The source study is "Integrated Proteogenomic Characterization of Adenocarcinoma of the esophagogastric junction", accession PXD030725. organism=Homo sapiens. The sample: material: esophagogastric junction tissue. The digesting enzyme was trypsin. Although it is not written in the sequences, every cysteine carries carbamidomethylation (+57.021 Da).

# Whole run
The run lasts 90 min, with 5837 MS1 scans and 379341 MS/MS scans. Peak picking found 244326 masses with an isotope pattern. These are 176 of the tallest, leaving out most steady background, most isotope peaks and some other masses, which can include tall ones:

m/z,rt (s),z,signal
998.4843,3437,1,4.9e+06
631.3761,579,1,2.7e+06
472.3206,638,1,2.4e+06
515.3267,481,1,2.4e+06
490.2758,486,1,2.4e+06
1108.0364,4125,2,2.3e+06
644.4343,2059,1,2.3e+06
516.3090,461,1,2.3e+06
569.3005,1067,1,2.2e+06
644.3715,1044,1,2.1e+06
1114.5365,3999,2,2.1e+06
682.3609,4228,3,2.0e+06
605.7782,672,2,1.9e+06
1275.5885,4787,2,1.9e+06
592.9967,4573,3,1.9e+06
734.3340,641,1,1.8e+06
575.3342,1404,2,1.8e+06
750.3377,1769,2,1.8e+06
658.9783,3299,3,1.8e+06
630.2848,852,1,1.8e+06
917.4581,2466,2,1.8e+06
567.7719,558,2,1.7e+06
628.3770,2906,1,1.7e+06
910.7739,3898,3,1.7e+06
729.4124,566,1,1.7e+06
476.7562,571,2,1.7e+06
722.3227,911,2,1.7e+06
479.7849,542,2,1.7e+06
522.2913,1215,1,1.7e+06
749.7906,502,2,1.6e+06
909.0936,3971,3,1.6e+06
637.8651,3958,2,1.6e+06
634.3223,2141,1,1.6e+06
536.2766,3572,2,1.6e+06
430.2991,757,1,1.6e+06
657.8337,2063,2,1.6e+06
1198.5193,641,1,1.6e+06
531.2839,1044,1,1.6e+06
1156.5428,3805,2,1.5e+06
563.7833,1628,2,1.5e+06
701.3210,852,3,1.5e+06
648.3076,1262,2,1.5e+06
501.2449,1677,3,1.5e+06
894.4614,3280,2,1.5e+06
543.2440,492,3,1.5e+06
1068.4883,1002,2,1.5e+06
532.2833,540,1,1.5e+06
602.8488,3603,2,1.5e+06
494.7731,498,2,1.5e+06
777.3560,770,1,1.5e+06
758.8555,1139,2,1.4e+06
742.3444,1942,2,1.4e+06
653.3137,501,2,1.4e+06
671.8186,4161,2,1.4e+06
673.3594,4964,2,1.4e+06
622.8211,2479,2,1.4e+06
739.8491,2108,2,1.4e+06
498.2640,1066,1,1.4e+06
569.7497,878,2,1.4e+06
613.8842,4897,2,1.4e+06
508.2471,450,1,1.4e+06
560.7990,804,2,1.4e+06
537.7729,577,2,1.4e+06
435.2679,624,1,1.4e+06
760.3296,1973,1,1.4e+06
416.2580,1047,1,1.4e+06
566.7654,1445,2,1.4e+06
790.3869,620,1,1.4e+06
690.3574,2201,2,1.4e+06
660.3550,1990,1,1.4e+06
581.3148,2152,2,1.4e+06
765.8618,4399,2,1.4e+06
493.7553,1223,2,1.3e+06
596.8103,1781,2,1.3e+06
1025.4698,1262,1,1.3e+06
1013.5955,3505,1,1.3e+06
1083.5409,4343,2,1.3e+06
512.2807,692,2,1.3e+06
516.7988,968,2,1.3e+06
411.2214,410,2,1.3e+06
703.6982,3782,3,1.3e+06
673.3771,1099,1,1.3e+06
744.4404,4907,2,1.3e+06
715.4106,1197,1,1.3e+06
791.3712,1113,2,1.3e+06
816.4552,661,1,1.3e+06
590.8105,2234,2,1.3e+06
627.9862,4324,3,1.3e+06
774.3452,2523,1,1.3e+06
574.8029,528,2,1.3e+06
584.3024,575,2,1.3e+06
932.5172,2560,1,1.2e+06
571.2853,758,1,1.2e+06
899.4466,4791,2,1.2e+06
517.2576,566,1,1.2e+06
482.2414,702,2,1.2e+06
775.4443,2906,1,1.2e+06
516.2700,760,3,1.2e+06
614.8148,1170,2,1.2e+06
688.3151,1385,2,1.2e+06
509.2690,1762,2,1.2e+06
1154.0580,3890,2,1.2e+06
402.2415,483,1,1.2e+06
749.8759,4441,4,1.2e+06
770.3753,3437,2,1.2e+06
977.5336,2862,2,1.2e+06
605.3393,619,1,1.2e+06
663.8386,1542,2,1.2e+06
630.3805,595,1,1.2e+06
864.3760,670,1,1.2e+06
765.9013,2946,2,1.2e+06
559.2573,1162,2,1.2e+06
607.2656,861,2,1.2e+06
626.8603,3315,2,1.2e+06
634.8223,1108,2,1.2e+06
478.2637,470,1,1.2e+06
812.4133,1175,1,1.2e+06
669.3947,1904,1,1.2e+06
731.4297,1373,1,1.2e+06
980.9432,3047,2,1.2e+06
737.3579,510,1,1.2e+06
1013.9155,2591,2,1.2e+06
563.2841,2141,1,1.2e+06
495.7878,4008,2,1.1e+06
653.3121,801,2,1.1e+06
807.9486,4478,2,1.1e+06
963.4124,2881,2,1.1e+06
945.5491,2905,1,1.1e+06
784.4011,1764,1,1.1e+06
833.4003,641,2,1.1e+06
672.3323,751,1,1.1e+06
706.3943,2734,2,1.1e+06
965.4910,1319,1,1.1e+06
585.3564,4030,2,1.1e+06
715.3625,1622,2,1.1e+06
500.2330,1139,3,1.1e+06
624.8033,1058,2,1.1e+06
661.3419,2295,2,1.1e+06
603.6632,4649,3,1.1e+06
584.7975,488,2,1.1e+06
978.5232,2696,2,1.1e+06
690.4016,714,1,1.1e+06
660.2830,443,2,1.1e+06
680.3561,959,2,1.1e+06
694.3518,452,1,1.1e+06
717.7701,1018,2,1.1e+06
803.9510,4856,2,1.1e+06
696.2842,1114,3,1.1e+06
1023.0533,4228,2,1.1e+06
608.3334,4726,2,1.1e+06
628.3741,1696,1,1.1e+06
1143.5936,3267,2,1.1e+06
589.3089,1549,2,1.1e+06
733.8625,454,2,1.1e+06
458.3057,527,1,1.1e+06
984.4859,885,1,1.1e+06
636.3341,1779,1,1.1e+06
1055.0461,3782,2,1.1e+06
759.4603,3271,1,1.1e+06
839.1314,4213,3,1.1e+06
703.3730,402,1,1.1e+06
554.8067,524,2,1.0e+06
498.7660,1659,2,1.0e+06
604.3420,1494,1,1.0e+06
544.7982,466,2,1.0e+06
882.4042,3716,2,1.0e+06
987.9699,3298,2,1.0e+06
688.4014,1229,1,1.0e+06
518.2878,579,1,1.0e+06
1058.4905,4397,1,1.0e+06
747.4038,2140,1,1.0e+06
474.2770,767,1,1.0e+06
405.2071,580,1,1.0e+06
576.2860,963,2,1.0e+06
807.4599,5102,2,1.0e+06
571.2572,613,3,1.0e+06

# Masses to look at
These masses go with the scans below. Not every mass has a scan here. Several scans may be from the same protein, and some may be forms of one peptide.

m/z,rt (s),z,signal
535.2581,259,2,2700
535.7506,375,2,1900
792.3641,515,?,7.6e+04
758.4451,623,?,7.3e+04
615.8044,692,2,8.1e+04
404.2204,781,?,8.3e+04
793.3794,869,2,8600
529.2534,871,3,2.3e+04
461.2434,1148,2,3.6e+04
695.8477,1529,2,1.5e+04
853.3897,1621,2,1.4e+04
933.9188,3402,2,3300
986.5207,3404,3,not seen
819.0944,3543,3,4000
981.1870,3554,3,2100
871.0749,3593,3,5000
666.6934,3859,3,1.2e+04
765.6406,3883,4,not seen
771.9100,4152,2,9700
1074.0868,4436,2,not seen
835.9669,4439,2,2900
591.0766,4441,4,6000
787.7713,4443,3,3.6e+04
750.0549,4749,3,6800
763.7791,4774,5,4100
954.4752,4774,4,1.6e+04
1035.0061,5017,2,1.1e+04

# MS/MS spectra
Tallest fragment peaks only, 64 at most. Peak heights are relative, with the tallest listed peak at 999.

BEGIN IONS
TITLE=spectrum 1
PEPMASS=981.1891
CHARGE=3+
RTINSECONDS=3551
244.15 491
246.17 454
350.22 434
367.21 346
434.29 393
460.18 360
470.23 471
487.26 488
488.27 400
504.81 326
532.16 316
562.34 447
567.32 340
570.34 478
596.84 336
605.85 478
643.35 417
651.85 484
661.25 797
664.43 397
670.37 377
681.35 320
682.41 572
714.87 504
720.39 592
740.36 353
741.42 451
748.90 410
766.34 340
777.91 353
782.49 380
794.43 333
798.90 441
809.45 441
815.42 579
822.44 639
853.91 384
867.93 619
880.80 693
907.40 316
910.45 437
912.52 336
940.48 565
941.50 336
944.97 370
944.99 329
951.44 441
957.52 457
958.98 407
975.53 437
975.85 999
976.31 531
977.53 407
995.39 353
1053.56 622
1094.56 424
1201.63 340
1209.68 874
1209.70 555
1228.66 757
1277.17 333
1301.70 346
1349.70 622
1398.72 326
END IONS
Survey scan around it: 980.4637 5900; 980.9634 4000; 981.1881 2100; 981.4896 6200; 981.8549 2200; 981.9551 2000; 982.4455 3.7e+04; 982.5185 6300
Fragment annotation:
mz,ion
246.17,y2
350.22,int(VIH)
470.23,b5-NH3
487.26,b5
504.81,y9^2+
596.84,y11-NH3^2+
682.41,y6
714.87,b14-NH3^2+
720.39,y13^2+
748.90,y14^2+
880.80,y25^3+
910.45,b18^2+
940.48,b9
944.99,y18^2+
1053.56,b10
1209.70,y11
1301.70,b12
Best hit: MIGGKPQDIIFTSGGTESNNLVIHSVVK
Confidence: 90%
From: Selenocysteine lyase (SCLY, Q96I15)

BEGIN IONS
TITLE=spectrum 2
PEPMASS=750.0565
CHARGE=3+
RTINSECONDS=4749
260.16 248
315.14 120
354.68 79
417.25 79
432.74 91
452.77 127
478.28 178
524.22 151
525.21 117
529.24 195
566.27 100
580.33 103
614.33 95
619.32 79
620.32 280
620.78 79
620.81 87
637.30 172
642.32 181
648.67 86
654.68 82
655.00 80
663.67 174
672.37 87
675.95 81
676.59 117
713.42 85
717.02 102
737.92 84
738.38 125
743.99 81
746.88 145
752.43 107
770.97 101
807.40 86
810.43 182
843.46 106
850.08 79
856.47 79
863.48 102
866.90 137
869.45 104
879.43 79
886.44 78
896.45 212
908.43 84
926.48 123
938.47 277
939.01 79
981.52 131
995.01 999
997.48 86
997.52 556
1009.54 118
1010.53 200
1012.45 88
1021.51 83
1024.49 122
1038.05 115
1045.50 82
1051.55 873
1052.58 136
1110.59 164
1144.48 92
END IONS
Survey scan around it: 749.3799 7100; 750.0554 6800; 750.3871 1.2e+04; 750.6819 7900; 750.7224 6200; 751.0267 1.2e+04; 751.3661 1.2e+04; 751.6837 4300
Fragment annotation:
mz,ion
260.16,y2
529.24,b4
614.33,a5
620.32,b11^2+
642.32,b5
738.38,y6
746.88,b14-H2O^2+
869.45,b7
879.43,y8-NH3
896.45,y8
926.48,b8
938.47,b17^2+
995.01,b18^2+
997.52,b9
1009.54,y9
1051.55,b19^2+
1110.59,b10
Best hit: DYIHINIGALELSANHNILQ
Confidence: 99%
From: Probable ATP-dependent RNA helicase DDX5 (DDX5, P17844)

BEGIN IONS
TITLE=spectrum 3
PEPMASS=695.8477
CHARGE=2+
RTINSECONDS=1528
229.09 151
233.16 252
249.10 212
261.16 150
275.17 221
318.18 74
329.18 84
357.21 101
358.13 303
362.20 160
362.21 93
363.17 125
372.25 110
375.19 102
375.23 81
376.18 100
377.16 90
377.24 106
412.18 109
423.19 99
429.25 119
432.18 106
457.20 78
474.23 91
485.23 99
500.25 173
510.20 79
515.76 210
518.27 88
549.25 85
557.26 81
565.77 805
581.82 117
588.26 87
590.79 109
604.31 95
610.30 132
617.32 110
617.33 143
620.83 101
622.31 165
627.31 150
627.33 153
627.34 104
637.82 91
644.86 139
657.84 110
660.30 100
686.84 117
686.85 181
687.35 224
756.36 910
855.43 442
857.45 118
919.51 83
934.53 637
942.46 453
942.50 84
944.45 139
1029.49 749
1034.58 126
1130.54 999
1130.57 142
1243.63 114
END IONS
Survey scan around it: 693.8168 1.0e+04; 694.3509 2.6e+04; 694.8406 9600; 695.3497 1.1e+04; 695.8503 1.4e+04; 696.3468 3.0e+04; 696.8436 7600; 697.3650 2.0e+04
Fragment annotation:
mz,ion
233.16,a2
261.16,b2
362.20,b3
375.19,int(TSSV)
375.23,y3
518.27,b5-H2O
557.26,y10-NH3^2+
565.77,y10^2+
610.30,y5-NH3
617.33,b6-H2O
622.31,y11^2+
627.33,y5
686.84,precursor-H2O^2+
756.36,y6
855.43,y7
942.46,y8
1029.49,y9
1130.54,y10
1243.63,y11
Best hit: FITSSVEHDSIR
Confidence: 99%
From: Selenocysteine lyase (SCLY, Q96I15)

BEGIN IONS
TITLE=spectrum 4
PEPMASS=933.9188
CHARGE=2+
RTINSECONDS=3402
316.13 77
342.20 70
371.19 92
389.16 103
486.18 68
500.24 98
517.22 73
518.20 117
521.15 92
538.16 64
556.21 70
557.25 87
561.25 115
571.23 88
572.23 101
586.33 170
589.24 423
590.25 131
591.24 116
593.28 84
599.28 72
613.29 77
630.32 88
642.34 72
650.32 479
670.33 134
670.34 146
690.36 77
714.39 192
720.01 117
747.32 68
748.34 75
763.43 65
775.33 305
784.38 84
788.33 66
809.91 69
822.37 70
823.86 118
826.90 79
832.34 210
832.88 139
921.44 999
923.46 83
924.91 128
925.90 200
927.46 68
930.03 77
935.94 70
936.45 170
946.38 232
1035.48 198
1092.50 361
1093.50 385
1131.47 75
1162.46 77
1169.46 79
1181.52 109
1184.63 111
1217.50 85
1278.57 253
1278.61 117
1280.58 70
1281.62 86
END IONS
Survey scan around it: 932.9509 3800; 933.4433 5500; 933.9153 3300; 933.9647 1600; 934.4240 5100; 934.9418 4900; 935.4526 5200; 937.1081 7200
Fragment annotation:
mz,ion
316.13,int(WE)
389.16,b3
518.20,b4
561.25,a5
571.23,b5-H2O
589.24,b5
650.32,y6
747.32,a6
775.33,b6
823.86,y15-H2O^2+
832.34,b7
832.88,y15^2+
921.44,y9
924.91,precursor-H2O^2+
946.38,b8
1035.48,y10
1092.50,y11
1093.50,y11 iso1
1217.50,b11
1278.57,y12
Best hit: AMWEAWGNPSSPYSAGR
Confidence: 99%
From: Selenocysteine lyase (SCLY, Q96I15)

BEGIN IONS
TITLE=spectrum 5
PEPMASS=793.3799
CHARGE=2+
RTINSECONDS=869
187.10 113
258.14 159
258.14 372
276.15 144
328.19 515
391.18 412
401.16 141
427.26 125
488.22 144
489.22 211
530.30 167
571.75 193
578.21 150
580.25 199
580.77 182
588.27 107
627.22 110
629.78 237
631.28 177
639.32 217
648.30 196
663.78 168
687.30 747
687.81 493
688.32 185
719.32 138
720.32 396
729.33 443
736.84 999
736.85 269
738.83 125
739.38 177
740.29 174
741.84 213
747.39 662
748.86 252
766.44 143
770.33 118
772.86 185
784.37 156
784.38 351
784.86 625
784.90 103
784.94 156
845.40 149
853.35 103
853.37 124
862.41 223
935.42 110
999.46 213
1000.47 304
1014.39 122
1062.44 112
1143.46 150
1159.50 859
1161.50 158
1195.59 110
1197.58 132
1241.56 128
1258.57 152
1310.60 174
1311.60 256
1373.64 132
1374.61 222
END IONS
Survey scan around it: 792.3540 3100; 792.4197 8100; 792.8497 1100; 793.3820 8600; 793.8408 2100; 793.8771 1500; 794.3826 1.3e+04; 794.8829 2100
Fragment annotation:
mz,ion
258.14,y2-H2O
276.15,y2
328.19,b3
391.18,y3
427.26,b4
571.75,y9-NH3^2+
580.25,y9^2+
629.78,y10^2+
631.28,y5-NH3
687.30,y11^2+
720.32,b12^2+
736.84,y12^2+
747.39,y6
784.38,precursor-H2O^2+
784.86,precursor-NH3^2+
845.40,y7-NH3
862.41,y7
999.46,y8
1159.50,y9
1195.59,b10
1241.56,y10-NH3
1258.57,y10
1310.60,b11
1311.60,b11 iso1
Best hit: IVDVCHDVEKDEK
Confidence: 99%
From: Probable ATP-dependent RNA helicase DDX5 (DDX5, P17844)

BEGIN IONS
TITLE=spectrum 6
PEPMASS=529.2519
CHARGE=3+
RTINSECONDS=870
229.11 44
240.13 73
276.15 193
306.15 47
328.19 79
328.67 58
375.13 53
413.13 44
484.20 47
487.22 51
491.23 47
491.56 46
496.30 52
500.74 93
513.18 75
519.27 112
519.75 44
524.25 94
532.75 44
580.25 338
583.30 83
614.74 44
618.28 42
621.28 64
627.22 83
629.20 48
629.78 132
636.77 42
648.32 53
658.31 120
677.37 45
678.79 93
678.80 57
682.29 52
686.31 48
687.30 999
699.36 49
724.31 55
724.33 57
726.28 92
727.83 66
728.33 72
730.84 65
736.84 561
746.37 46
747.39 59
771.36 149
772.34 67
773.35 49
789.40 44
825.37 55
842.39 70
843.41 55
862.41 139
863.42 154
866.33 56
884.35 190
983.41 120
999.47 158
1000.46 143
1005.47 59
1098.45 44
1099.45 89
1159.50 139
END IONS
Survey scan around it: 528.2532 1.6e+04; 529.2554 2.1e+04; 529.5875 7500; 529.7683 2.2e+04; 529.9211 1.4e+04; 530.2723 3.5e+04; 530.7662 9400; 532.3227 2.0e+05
The same neutral mass as scan 5, at another charge and at about the same time. The peaks in common include scan 5's y6, y7, y8, y9, y9^2+, y10^2+, y11^2+ and y12^2+.
Fragment annotation:
mz,ion
276.15,y2
328.19,b3
375.13,int(DVC)
491.23,y8-H2O^2+
491.56,y12^3+
519.27,y4
580.25,y9^2+
621.28,y10-NH3^2+
629.78,y10^2+
648.32,y5
678.79,y11-NH3^2+
687.30,y11^2+
727.83,y12-H2O^2+
728.33,y12-NH3^2+
736.84,y12^2+
747.39,y6
862.41,y7
999.47,y8
1159.50,y9
Best hit: IVDVCHDVEKDEK
Confidence: 99%
From: Probable ATP-dependent RNA helicase DDX5 (DDX5, P17844)

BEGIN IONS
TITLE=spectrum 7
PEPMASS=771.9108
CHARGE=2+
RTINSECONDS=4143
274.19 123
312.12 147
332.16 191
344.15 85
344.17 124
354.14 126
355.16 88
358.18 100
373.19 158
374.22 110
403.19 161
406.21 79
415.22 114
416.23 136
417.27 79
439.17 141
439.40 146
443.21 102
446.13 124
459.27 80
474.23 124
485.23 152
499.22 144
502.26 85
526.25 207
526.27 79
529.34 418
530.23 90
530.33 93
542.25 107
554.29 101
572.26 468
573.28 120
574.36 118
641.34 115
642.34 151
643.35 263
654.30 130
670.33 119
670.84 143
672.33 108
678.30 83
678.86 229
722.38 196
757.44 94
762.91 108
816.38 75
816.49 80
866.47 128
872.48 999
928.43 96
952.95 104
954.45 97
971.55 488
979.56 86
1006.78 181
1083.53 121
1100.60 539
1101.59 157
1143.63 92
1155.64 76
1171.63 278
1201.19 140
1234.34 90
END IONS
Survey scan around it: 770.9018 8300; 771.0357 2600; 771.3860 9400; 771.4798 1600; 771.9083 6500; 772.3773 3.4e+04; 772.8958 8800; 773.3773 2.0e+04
Fragment annotation:
mz,ion
274.19,y2
344.15,int(SGQA)
355.16,b4-NH3
443.21,int(VDDI)
529.34,y5
572.26,b6
641.34,y12-H2O^2+
654.30,b7-NH3
670.33,y13-NH3^2+
670.84,y13-NH3^2+ iso1
678.86,y13^2+
722.38,y14^2+
757.44,y7
762.91,precursor-H2O^2+
872.48,y8
971.55,y9
1100.60,y10
1171.63,y11
Best hit: VSGQAEVDDILAAVR
Confidence: 99%
From: Selenocysteine lyase (SCLY, Q96I15)

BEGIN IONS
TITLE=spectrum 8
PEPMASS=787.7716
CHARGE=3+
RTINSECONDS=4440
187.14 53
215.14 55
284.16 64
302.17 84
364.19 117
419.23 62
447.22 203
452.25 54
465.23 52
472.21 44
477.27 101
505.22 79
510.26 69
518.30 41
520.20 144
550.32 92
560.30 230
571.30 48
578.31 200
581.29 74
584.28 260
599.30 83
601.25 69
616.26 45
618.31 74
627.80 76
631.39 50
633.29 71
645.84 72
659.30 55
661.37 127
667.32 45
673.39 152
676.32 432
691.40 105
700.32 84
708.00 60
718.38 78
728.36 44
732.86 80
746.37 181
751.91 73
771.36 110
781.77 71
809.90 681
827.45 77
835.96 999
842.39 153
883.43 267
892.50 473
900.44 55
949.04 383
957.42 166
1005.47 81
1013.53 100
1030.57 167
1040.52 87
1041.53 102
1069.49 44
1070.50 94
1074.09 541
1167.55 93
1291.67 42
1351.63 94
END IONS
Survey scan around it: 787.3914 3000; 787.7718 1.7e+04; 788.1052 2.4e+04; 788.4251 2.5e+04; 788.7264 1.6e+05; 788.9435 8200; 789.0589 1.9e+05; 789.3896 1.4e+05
Fragment annotation:
mz,ion
187.14,a2
215.14,b2
284.16,b3-H2O
302.17,b3
364.19,int(LSY)
447.22,b4-H2O
465.23,b4
477.27,int(LSYL)
550.32,a5
560.30,b5-H2O
578.31,b5
631.39,int(PAIVHI)
645.84,y10^2+
661.37,y5
673.39,b6-H2O
691.40,b6
751.91,y12^2+
781.77,precursor-H2O^3+
827.45,y14-NH3^2+
835.96,y14^2+
892.50,y15^2+
949.04,y16^2+
1030.57,y17^2+
1040.52,y8
1041.53,y8 iso1
1074.09,y18^2+
Best hit: TLSYLLPAIVHINHQPFLER
Confidence: 90%
From: Probable ATP-dependent RNA helicase DDX5 (DDX5, P17844)
Looks chimeric with: LLQDEFPGIPSPLDAAVECHR/3 at m/z 788.72, with y3 472.21, b5 599.30, y5 700.32, b6 746.37, y6 771.36, y7 842.39, b8 900.44, y8 957.42, b9 1013.53, y9 1070.50, y10 1167.55, y12 1351.63

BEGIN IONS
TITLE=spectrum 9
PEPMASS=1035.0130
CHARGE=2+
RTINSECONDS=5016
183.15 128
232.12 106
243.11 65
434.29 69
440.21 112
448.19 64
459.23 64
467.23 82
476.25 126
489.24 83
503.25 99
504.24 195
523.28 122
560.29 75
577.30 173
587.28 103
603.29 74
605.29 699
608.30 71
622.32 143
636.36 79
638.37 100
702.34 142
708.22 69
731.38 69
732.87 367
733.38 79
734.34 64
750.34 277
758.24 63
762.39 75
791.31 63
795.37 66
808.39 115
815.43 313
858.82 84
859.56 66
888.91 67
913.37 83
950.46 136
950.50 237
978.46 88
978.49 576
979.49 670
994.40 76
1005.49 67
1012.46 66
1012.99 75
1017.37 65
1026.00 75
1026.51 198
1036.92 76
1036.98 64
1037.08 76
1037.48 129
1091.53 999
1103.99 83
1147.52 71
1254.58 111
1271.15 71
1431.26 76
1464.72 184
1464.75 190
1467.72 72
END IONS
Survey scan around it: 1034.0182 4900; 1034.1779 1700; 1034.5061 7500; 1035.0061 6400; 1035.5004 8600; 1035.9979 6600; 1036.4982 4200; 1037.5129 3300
Fragment annotation:
mz,ion
243.11,int(GGQ)
489.24,y4
504.24,b5
577.30,a6
587.28,b6-H2O
603.29,y6
605.29,b6
702.34,b7
732.87,y13^2+
750.34,y7
815.43,b8
950.50,a9
978.49,b9
979.49,b9 iso1
1026.00,precursor-H2O^2+
1026.51,precursor-NH3^2+
1091.53,y10
1254.58,y11
1464.72,y13
Best hit: GLGEFTPLYPMLFGGGQER
Confidence: 90%
From: Selenocysteine lyase (SCLY, Q96I15)

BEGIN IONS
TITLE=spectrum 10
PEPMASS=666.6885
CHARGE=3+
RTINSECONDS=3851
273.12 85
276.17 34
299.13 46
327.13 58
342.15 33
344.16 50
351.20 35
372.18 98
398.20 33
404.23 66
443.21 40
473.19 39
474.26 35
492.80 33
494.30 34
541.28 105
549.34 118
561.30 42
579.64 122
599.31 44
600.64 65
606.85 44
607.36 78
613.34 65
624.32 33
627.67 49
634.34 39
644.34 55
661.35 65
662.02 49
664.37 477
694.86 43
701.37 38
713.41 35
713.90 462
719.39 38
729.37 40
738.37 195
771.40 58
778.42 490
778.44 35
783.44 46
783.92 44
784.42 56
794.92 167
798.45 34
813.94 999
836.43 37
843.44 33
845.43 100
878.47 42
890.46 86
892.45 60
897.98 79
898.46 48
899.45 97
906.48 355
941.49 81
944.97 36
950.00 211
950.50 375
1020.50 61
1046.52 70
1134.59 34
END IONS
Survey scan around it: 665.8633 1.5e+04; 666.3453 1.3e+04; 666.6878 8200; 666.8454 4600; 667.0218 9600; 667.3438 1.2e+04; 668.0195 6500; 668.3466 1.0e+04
Fragment annotation:
mz,ion
273.12,int(SGQ)
276.17,y2
344.16,int(SGQA)
372.18,b4
443.21,int(VDDI)
474.26,y4
492.80,y9^2+
549.34,y10^2+
606.85,y11^2+
613.34,y5-NH3
664.37,y12^2+
713.90,y13^2+
778.42,y14^2+
783.44,y7-NH3
813.94,y15^2+
897.98,y17-NH3^2+
906.48,y17^2+
941.49,y18-NH3^2+
950.00,y18^2+
950.50,y18^2+ iso1
Best hit: VSGQAEVDDILAAVRPTTR
Confidence: 99%
From: Selenocysteine lyase (SCLY, Q96I15)

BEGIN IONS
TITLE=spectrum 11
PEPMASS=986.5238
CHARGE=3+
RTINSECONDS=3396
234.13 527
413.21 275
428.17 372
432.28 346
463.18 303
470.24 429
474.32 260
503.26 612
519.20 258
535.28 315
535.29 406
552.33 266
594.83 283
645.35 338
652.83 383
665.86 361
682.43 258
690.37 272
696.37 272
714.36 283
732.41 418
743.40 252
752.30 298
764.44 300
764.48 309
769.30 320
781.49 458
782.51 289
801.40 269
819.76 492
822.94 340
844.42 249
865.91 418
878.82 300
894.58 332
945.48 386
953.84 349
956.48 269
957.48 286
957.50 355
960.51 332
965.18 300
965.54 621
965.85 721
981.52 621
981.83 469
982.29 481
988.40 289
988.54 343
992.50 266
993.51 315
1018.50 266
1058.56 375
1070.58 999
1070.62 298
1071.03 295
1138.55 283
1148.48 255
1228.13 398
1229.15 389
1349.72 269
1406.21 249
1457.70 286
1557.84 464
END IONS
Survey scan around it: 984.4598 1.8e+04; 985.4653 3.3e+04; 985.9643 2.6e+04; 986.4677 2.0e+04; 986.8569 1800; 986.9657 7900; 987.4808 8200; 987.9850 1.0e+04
Fragment annotation:
mz,ion
413.21,b8-H2O^2+
432.28,y4
470.24,b9-NH3^2+
503.26,b5
535.29,b10^2+
682.43,y6
781.49,y7
801.40,b16-H2O^2+
865.91,b17-H2O^2+
894.58,y8
956.48,b9
957.48,b9 iso1
965.18,precursor-CH4SO^3+
1138.55,b22^2+
1228.13,y23^2+
1406.21,b27^2+
Best hit: M[Oxidation]IGGKPQDIIFTSGGTESNNLVIHSVVK
Confidence: 90%
From: Selenocysteine lyase (SCLY, Q96I15)

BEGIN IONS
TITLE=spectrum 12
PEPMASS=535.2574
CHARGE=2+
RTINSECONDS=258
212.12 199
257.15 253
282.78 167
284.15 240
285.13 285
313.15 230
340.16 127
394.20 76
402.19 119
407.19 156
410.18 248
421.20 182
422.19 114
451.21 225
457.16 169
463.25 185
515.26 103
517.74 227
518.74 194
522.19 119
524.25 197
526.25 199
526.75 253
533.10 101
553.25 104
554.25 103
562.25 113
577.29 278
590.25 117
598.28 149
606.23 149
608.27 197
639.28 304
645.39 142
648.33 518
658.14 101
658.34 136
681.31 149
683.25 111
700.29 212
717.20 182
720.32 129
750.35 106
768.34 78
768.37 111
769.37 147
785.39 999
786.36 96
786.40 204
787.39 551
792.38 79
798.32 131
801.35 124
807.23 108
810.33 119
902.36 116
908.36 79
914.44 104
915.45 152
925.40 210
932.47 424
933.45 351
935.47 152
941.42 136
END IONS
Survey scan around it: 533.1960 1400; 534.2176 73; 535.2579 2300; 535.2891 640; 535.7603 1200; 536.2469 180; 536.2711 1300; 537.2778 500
Fragment annotation:
mz,ion
285.13,b2
394.20,a3
410.18,b7-NH3^2+
422.19,b3
451.21,int(HANQ)
463.25,y4
526.25,precursor-H2O^2+
526.75,precursor-NH3^2+
577.29,y5
590.25,b5-NH3
648.33,y6
768.37,y7-NH3
785.39,y7
914.44,y8-H2O
932.47,y8
Best hit: HFHANQTSK
Confidence: 98%
From: Selenocysteine lyase (SCLY, Q96I15)

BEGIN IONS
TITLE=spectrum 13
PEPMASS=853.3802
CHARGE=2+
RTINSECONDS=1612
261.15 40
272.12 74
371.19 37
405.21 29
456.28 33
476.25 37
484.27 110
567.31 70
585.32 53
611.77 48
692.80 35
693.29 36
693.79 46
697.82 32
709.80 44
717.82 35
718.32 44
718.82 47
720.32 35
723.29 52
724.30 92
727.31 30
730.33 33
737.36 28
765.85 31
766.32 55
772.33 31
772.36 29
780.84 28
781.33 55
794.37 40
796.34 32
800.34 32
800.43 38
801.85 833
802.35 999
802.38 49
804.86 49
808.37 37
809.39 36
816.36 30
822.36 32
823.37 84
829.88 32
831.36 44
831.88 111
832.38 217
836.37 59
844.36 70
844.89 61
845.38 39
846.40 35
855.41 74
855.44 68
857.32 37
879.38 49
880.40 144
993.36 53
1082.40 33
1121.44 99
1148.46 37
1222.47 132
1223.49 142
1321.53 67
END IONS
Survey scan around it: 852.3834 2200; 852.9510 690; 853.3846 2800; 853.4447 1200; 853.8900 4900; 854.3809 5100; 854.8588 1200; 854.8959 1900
Fragment annotation:
mz,ion
272.12,b3
484.27,b5
567.31,b6-H2O
585.32,b6
717.82,y12^2+
718.32,y12^2+ iso1
718.82,y12^2+ iso2
844.36,precursor-H2O^2+
993.36,y8
1121.44,y9
1222.47,y10
1321.53,y11
Best hit: AAELVTQNCEAYEAH
Confidence: 80%
From: Selenocysteine lyase (SCLY, Q96I15), if the peptide is right

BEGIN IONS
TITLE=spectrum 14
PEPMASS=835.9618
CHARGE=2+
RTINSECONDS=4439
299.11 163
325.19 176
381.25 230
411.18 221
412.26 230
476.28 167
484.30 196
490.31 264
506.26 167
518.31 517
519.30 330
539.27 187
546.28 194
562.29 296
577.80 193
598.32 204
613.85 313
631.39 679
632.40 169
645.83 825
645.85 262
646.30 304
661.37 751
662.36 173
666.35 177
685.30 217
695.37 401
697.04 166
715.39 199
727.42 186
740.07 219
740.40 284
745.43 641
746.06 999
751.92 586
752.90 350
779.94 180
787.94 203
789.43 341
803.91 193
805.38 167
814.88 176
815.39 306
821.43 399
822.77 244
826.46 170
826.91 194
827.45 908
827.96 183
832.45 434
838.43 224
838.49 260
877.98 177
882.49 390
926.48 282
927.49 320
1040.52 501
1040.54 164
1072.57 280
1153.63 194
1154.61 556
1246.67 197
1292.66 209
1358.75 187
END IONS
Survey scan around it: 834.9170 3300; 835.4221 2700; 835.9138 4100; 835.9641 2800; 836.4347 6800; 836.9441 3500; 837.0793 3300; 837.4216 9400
Relative to scan 8, this peptide measures about 690.38 Da lighter. Shared peaks include that scan's y5, y8, y10^2+ and y12^2+.
Fragment annotation:
mz,ion
381.25,b4
518.31,b5
631.39,b6
645.83,y10^2+
661.37,y5
695.37,y11^2+
727.42,b7-H2O
740.40,b13-NH3^2+
745.43,b7
751.92,y12^2+
789.43,y6
827.45,precursor-NH3^2+
882.49,b8
926.48,y7
1040.52,y8
1153.63,y9
Best hit: PAIVHINHQPFLER
Confidence: 99%
From: Probable ATP-dependent RNA helicase DDX5 (DDX5, P17844)

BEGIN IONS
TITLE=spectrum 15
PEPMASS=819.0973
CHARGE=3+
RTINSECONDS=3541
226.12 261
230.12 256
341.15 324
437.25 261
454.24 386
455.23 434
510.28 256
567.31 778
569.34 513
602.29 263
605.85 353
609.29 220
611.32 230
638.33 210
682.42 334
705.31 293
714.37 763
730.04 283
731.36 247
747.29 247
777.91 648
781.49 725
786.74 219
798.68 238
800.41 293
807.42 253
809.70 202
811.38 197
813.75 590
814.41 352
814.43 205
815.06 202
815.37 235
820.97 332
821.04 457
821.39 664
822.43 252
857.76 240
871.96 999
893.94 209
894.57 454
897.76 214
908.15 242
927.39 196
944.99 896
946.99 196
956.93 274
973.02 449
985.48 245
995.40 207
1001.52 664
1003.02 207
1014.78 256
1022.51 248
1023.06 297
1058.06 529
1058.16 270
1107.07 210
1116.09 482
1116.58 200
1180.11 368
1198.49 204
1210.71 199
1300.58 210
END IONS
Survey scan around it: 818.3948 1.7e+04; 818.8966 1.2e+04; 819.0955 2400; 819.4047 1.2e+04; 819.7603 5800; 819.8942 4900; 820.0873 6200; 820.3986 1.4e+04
Fragment annotation:
mz,ion
341.15,b3
437.25,int(VIHS)
567.31,b5
569.34,y5
682.42,y6
714.37,b6
781.49,y7
786.74,y22^3+
894.57,y8
944.99,y18^2+
1001.52,y19^2+
1058.06,y20^2+
1107.07,y21-NH3^2+
Best hit: PQDIIFTSGGTESNNLVIHSVVK
Confidence: 90%
From: Selenocysteine lyase (SCLY, Q96I15)

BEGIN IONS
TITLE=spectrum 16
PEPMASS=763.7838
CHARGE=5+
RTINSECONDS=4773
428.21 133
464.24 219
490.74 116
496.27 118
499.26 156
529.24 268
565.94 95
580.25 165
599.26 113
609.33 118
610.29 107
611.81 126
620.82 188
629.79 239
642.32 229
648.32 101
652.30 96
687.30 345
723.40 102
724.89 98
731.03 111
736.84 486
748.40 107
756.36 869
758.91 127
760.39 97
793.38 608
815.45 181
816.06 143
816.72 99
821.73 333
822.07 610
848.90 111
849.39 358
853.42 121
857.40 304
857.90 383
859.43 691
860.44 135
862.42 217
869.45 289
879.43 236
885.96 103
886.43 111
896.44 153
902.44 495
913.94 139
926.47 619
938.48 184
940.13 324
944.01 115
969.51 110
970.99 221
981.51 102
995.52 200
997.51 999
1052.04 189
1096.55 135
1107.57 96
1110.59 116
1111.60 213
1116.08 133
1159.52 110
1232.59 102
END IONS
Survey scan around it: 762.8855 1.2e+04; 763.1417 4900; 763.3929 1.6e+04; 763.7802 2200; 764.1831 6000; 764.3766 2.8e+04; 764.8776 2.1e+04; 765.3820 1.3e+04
Relative to scan 2, the neutral mass is about 1566.73 Da heavier. The peaks in common include scan 2's b4, b5, b7, b8, b9, b10 and b17^2+.
Fragment annotation:
mz,ion
490.74,b9-NH3^2+
499.26,b9^2+
529.24,b4
580.25,y9^2+
611.81,b11-NH3^2+
629.79,y10^2+
642.32,b5
648.32,y5
687.30,y11^2+
731.03,y18^3+
736.84,y12^2+
756.36,b6
760.39,precursor-NH3^5+
793.38,y13^2+
821.73,y21^3+
822.07,y21^3+ iso1
848.90,y14-NH3^2+
857.40,y14^2+
857.90,y14^2+ iso1
859.43,y22^3+
862.42,y7
869.45,b7
902.44,y23^3+
913.94,y15^2+
926.47,b8
938.48,b17^2+
940.13,y24^3+
969.51,a9
997.51,b9
1110.59,b10
1159.52,y9
Best hit: DYIHINIGALELSANHNILQIVDVCHDVEKDEK
Confidence: 99%
From: Probable ATP-dependent RNA helicase DDX5 (DDX5, P17844)

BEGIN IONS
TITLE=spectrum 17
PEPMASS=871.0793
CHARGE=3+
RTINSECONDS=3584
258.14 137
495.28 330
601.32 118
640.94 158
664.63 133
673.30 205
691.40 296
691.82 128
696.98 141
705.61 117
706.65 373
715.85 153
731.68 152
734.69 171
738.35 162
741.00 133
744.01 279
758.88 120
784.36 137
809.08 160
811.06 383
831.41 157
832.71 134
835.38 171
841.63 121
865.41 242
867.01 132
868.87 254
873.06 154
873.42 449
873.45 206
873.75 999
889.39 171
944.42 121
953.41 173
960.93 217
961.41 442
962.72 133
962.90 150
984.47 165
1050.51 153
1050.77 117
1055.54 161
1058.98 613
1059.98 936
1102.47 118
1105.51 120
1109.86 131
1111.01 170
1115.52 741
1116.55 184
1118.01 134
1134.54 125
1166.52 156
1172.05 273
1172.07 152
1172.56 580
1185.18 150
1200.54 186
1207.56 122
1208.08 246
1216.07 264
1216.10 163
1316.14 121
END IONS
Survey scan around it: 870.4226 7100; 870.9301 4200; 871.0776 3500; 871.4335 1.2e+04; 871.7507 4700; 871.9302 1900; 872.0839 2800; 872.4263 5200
Fragment annotation:
mz,ion
258.14,int(ASV)
495.28,y4
691.40,y6
865.41,precursor-NH3^3+
868.87,b17^2+
960.93,b19^2+
1058.98,b21^2+
1115.52,b22^2+
1134.54,y22^2+
1166.52,b12-H2O
1172.07,b23^2+
Best hit: VLMASVGAACHSDHGDQPSPVLLSY
Confidence: 55%
From: Selenocysteine lyase (SCLY, Q96I15), if the peptide is right

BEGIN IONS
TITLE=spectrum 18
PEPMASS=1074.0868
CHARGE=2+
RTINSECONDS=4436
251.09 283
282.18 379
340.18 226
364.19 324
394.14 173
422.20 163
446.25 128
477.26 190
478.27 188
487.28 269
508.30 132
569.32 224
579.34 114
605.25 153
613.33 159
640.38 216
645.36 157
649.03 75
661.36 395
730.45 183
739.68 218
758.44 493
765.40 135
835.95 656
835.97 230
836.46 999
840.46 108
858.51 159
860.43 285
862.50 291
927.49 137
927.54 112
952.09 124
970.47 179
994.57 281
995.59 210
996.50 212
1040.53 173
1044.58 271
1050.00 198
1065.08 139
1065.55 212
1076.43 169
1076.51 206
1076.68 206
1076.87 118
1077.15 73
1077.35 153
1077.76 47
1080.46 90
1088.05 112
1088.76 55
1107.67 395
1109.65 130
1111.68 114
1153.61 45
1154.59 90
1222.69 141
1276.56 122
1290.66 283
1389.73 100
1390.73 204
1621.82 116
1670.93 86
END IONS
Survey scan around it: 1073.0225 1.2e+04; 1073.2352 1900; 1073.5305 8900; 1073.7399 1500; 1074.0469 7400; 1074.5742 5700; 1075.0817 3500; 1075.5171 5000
Relative to scan 8, the neutral mass is about 214.13 Da lighter. Recurring here: scan 8's y5, y8 and y14^2+. Shifted by that mass: scan 8's b5 to 364.19 (b3 here), b6 to 477.26 (b4 here).
Fragment annotation:
mz,ion
282.18,int(LPA)
364.19,b3
477.26,b4
645.36,b6
661.36,y5
730.45,a7
758.44,b7
835.95,y14^2+
836.46,y14^2+ iso1
994.57,b9
1040.53,y8
1065.08,precursor-H2O^2+
1107.67,b10
1153.61,y9
1290.66,y10
1389.73,y11
1670.93,y14
Best hit: SYLLPAIVHINHQPFLER
Confidence: 90%
From: Probable ATP-dependent RNA helicase DDX5 (DDX5, P17844)

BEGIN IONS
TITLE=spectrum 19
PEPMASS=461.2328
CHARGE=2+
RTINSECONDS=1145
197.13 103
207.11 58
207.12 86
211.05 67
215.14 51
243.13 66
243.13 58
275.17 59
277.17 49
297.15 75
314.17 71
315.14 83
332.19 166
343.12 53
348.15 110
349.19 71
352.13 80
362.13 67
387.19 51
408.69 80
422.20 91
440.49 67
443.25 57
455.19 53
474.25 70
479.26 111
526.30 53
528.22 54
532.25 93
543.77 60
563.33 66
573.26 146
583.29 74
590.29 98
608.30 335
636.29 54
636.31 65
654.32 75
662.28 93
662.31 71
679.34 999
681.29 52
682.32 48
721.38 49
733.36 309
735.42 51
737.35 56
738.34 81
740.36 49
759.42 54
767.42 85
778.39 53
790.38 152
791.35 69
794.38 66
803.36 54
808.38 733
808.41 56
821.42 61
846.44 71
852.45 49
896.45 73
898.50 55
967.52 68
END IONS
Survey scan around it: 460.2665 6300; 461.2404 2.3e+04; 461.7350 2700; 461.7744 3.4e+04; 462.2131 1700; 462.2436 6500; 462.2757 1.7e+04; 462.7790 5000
Fragment annotation:
mz,ion
215.14,a2
243.13,b2
275.17,y2
314.17,b3
332.19,y3
348.15,int(AEF)
479.26,y4
590.29,b5
608.30,y5
662.31,y6-NH3
679.34,y6
790.38,y7-H2O
791.35,y7-NH3
808.38,y7
Best hit: LEAEFGQK
Confidence: 99%
From: Selenocysteine lyase (SCLY, Q96I15)

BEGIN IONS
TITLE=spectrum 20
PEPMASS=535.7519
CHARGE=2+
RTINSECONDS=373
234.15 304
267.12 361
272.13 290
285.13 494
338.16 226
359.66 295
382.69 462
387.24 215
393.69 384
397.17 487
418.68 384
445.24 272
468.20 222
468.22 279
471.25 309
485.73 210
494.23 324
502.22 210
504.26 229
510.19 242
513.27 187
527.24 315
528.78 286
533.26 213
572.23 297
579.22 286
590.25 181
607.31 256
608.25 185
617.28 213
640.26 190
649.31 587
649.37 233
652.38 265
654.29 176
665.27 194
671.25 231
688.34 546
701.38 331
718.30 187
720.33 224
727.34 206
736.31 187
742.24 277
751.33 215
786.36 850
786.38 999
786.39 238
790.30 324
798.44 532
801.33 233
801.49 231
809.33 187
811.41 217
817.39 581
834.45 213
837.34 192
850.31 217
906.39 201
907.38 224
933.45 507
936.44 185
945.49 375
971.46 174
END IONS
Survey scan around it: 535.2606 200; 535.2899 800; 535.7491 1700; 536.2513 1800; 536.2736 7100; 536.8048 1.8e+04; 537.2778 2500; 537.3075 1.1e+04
Relative to scan 12, this peptide measures about 0.99 Da heavier. Shared peaks include that scan's b2. Moved by the same mass: that scan's y6 to 649.31, y7 to 786.38, y8 to 933.45.
Fragment annotation:
mz,ion
234.15,y2
267.12,b2-H2O
285.13,b2
359.66,b6-H2O^2+
393.69,y7^2+
445.24,y4-H2O
527.24,precursor-NH3^2+
590.25,b5-H2O
608.25,b5
649.31,y6
718.30,b6-H2O
736.31,b6
786.38,y7
906.39,b8-H2O
907.38,b8-NH3
933.45,y8
Best hit: HFHAN[Deamidated]QTSK
Confidence: 98%
From: Selenocysteine lyase (SCLY, Q96I15)

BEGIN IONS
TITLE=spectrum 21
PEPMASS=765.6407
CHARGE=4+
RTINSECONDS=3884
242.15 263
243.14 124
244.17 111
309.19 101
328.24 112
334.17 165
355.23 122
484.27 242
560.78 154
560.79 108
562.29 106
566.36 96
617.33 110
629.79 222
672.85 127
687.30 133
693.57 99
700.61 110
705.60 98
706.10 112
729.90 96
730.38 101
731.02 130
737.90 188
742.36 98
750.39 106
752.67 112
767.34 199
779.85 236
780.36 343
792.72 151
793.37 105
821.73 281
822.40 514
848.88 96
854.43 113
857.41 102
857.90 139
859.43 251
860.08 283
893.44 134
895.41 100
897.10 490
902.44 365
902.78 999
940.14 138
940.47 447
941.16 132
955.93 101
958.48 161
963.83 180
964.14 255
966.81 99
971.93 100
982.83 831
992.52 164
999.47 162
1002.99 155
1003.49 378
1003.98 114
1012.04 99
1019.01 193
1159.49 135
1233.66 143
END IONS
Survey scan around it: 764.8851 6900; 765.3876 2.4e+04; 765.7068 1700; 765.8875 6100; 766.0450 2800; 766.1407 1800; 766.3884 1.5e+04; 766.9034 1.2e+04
Compared with scan 16, the neutral mass is about 755.35 Da lighter. Recurring here: that scan's y11^2+, y13^2+, y14^2+, y18^3+, y21^3+, y22^3+, y23^3+ and y24^3+. Moved by the same mass, divided by the ion's charge: scan 16's b17^2+ to 560.79 (b11^2+ here).
Fragment annotation:
mz,ion
242.15,b3
355.23,b4
484.27,b5
560.79,b11^2+
617.33,b12^2+
629.79,y10^2+
687.30,y11^2+
731.02,y18^3+
737.90,b14^2+
792.72,y20^3+
793.37,y13^2+
821.73,y21^3+
848.88,y14-NH3^2+
857.41,y14^2+
859.43,y22^3+
902.44,y23^3+
902.78,y23^3+ iso1
940.14,y24^3+
940.47,y24^3+ iso1
963.83,y25^3+
982.83,y26^3+
999.47,y8
1019.01,y17-NH3^2+
1159.49,y9
1233.66,b12
Best hit: IGALELSANHNILQIVDVCHDVEKDEK
Confidence: 99%
From: Probable ATP-dependent RNA helicase DDX5 (DDX5, P17844)

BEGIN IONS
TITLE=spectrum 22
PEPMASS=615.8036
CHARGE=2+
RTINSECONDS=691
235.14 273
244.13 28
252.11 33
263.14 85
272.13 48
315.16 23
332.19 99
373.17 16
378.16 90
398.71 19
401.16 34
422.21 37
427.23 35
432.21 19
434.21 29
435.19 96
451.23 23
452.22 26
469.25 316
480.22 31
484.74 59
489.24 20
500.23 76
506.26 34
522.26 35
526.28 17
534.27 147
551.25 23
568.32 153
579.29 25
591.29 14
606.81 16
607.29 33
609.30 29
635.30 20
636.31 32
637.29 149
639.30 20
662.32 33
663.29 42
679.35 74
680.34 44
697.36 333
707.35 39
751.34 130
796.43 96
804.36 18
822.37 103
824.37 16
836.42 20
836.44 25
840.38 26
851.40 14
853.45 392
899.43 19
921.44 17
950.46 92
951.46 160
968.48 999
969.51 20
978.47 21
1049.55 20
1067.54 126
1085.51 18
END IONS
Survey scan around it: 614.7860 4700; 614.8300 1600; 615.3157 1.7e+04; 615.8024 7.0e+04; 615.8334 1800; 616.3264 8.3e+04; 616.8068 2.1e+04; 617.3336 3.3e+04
Fragment annotation: -
Best hit: not identified

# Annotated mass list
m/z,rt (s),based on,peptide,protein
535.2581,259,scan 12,HFHANQTSK,SCLY
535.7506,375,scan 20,HFHAN[Deamidated]QTSK,SCLY
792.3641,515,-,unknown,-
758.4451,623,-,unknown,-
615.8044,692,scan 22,unknown,-
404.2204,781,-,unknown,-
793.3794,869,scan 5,IVDVCHDVEKDEK,DDX5
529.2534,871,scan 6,IVDVCHDVEKDEK,DDX5
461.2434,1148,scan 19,LEAEFGQK,SCLY
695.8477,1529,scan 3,FITSSVEHDSIR,SCLY
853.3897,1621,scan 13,AAELVTQNCEAYEAH (uncertain),"SCLY, if the peptide is right"
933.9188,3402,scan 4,AMWEAWGNPSSPYSAGR,SCLY
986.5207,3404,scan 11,M[Oxidation]IGGKPQDIIFTSGGTESNNLVIHSVVK,SCLY
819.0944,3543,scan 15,PQDIIFTSGGTESNNLVIHSVVK,SCLY
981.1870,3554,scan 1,MIGGKPQDIIFTSGGTESNNLVIHSVVK,SCLY
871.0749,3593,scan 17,VLMASVGAACHSDHGDQPSPVLLSY (uncertain),"SCLY, if the peptide is right"
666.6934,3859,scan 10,VSGQAEVDDILAAVRPTTR,SCLY
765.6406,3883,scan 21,IGALELSANHNILQIVDVCHDVEKDEK,DDX5
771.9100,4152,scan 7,VSGQAEVDDILAAVR,SCLY
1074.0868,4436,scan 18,SYLLPAIVHINHQPFLER,DDX5
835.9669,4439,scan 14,PAIVHINHQPFLER,DDX5
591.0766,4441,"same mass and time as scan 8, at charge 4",TLSYLLPAIVHINHQPFLER,DDX5
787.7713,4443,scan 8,TLSYLLPAIVHINHQPFLER,DDX5
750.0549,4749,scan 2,DYIHINIGALELSANHNILQ,DDX5
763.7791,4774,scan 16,DYIHINIGALELSANHNILQIVDVCHDVEKDEK,DDX5
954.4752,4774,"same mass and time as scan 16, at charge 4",DYIHINIGALELSANHNILQIVDVCHDVEKDEK,DDX5
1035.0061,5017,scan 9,GLGEFTPLYPMLFGGGQER,SCLY

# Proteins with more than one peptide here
- Scans 1, 3, 4, 7, 9, 10, 11, 12, 15, 19 and 20: 9 peptides of Selenocysteine lyase (SCLY, Q96I15). These scans cover residues 53-69, 85-121, 138-149, 171-189, 272-290 and 334-341 of its 445 residues. Scans 13 and 17 may belong here too.
- Scans 2, 5, 6, 8, 14, 16, 18 and 21: 7 peptides of Probable ATP-dependent RNA helicase DDX5 (DDX5, P17844). These scans cover residues 145-164 and 296-328 of its 614 residues.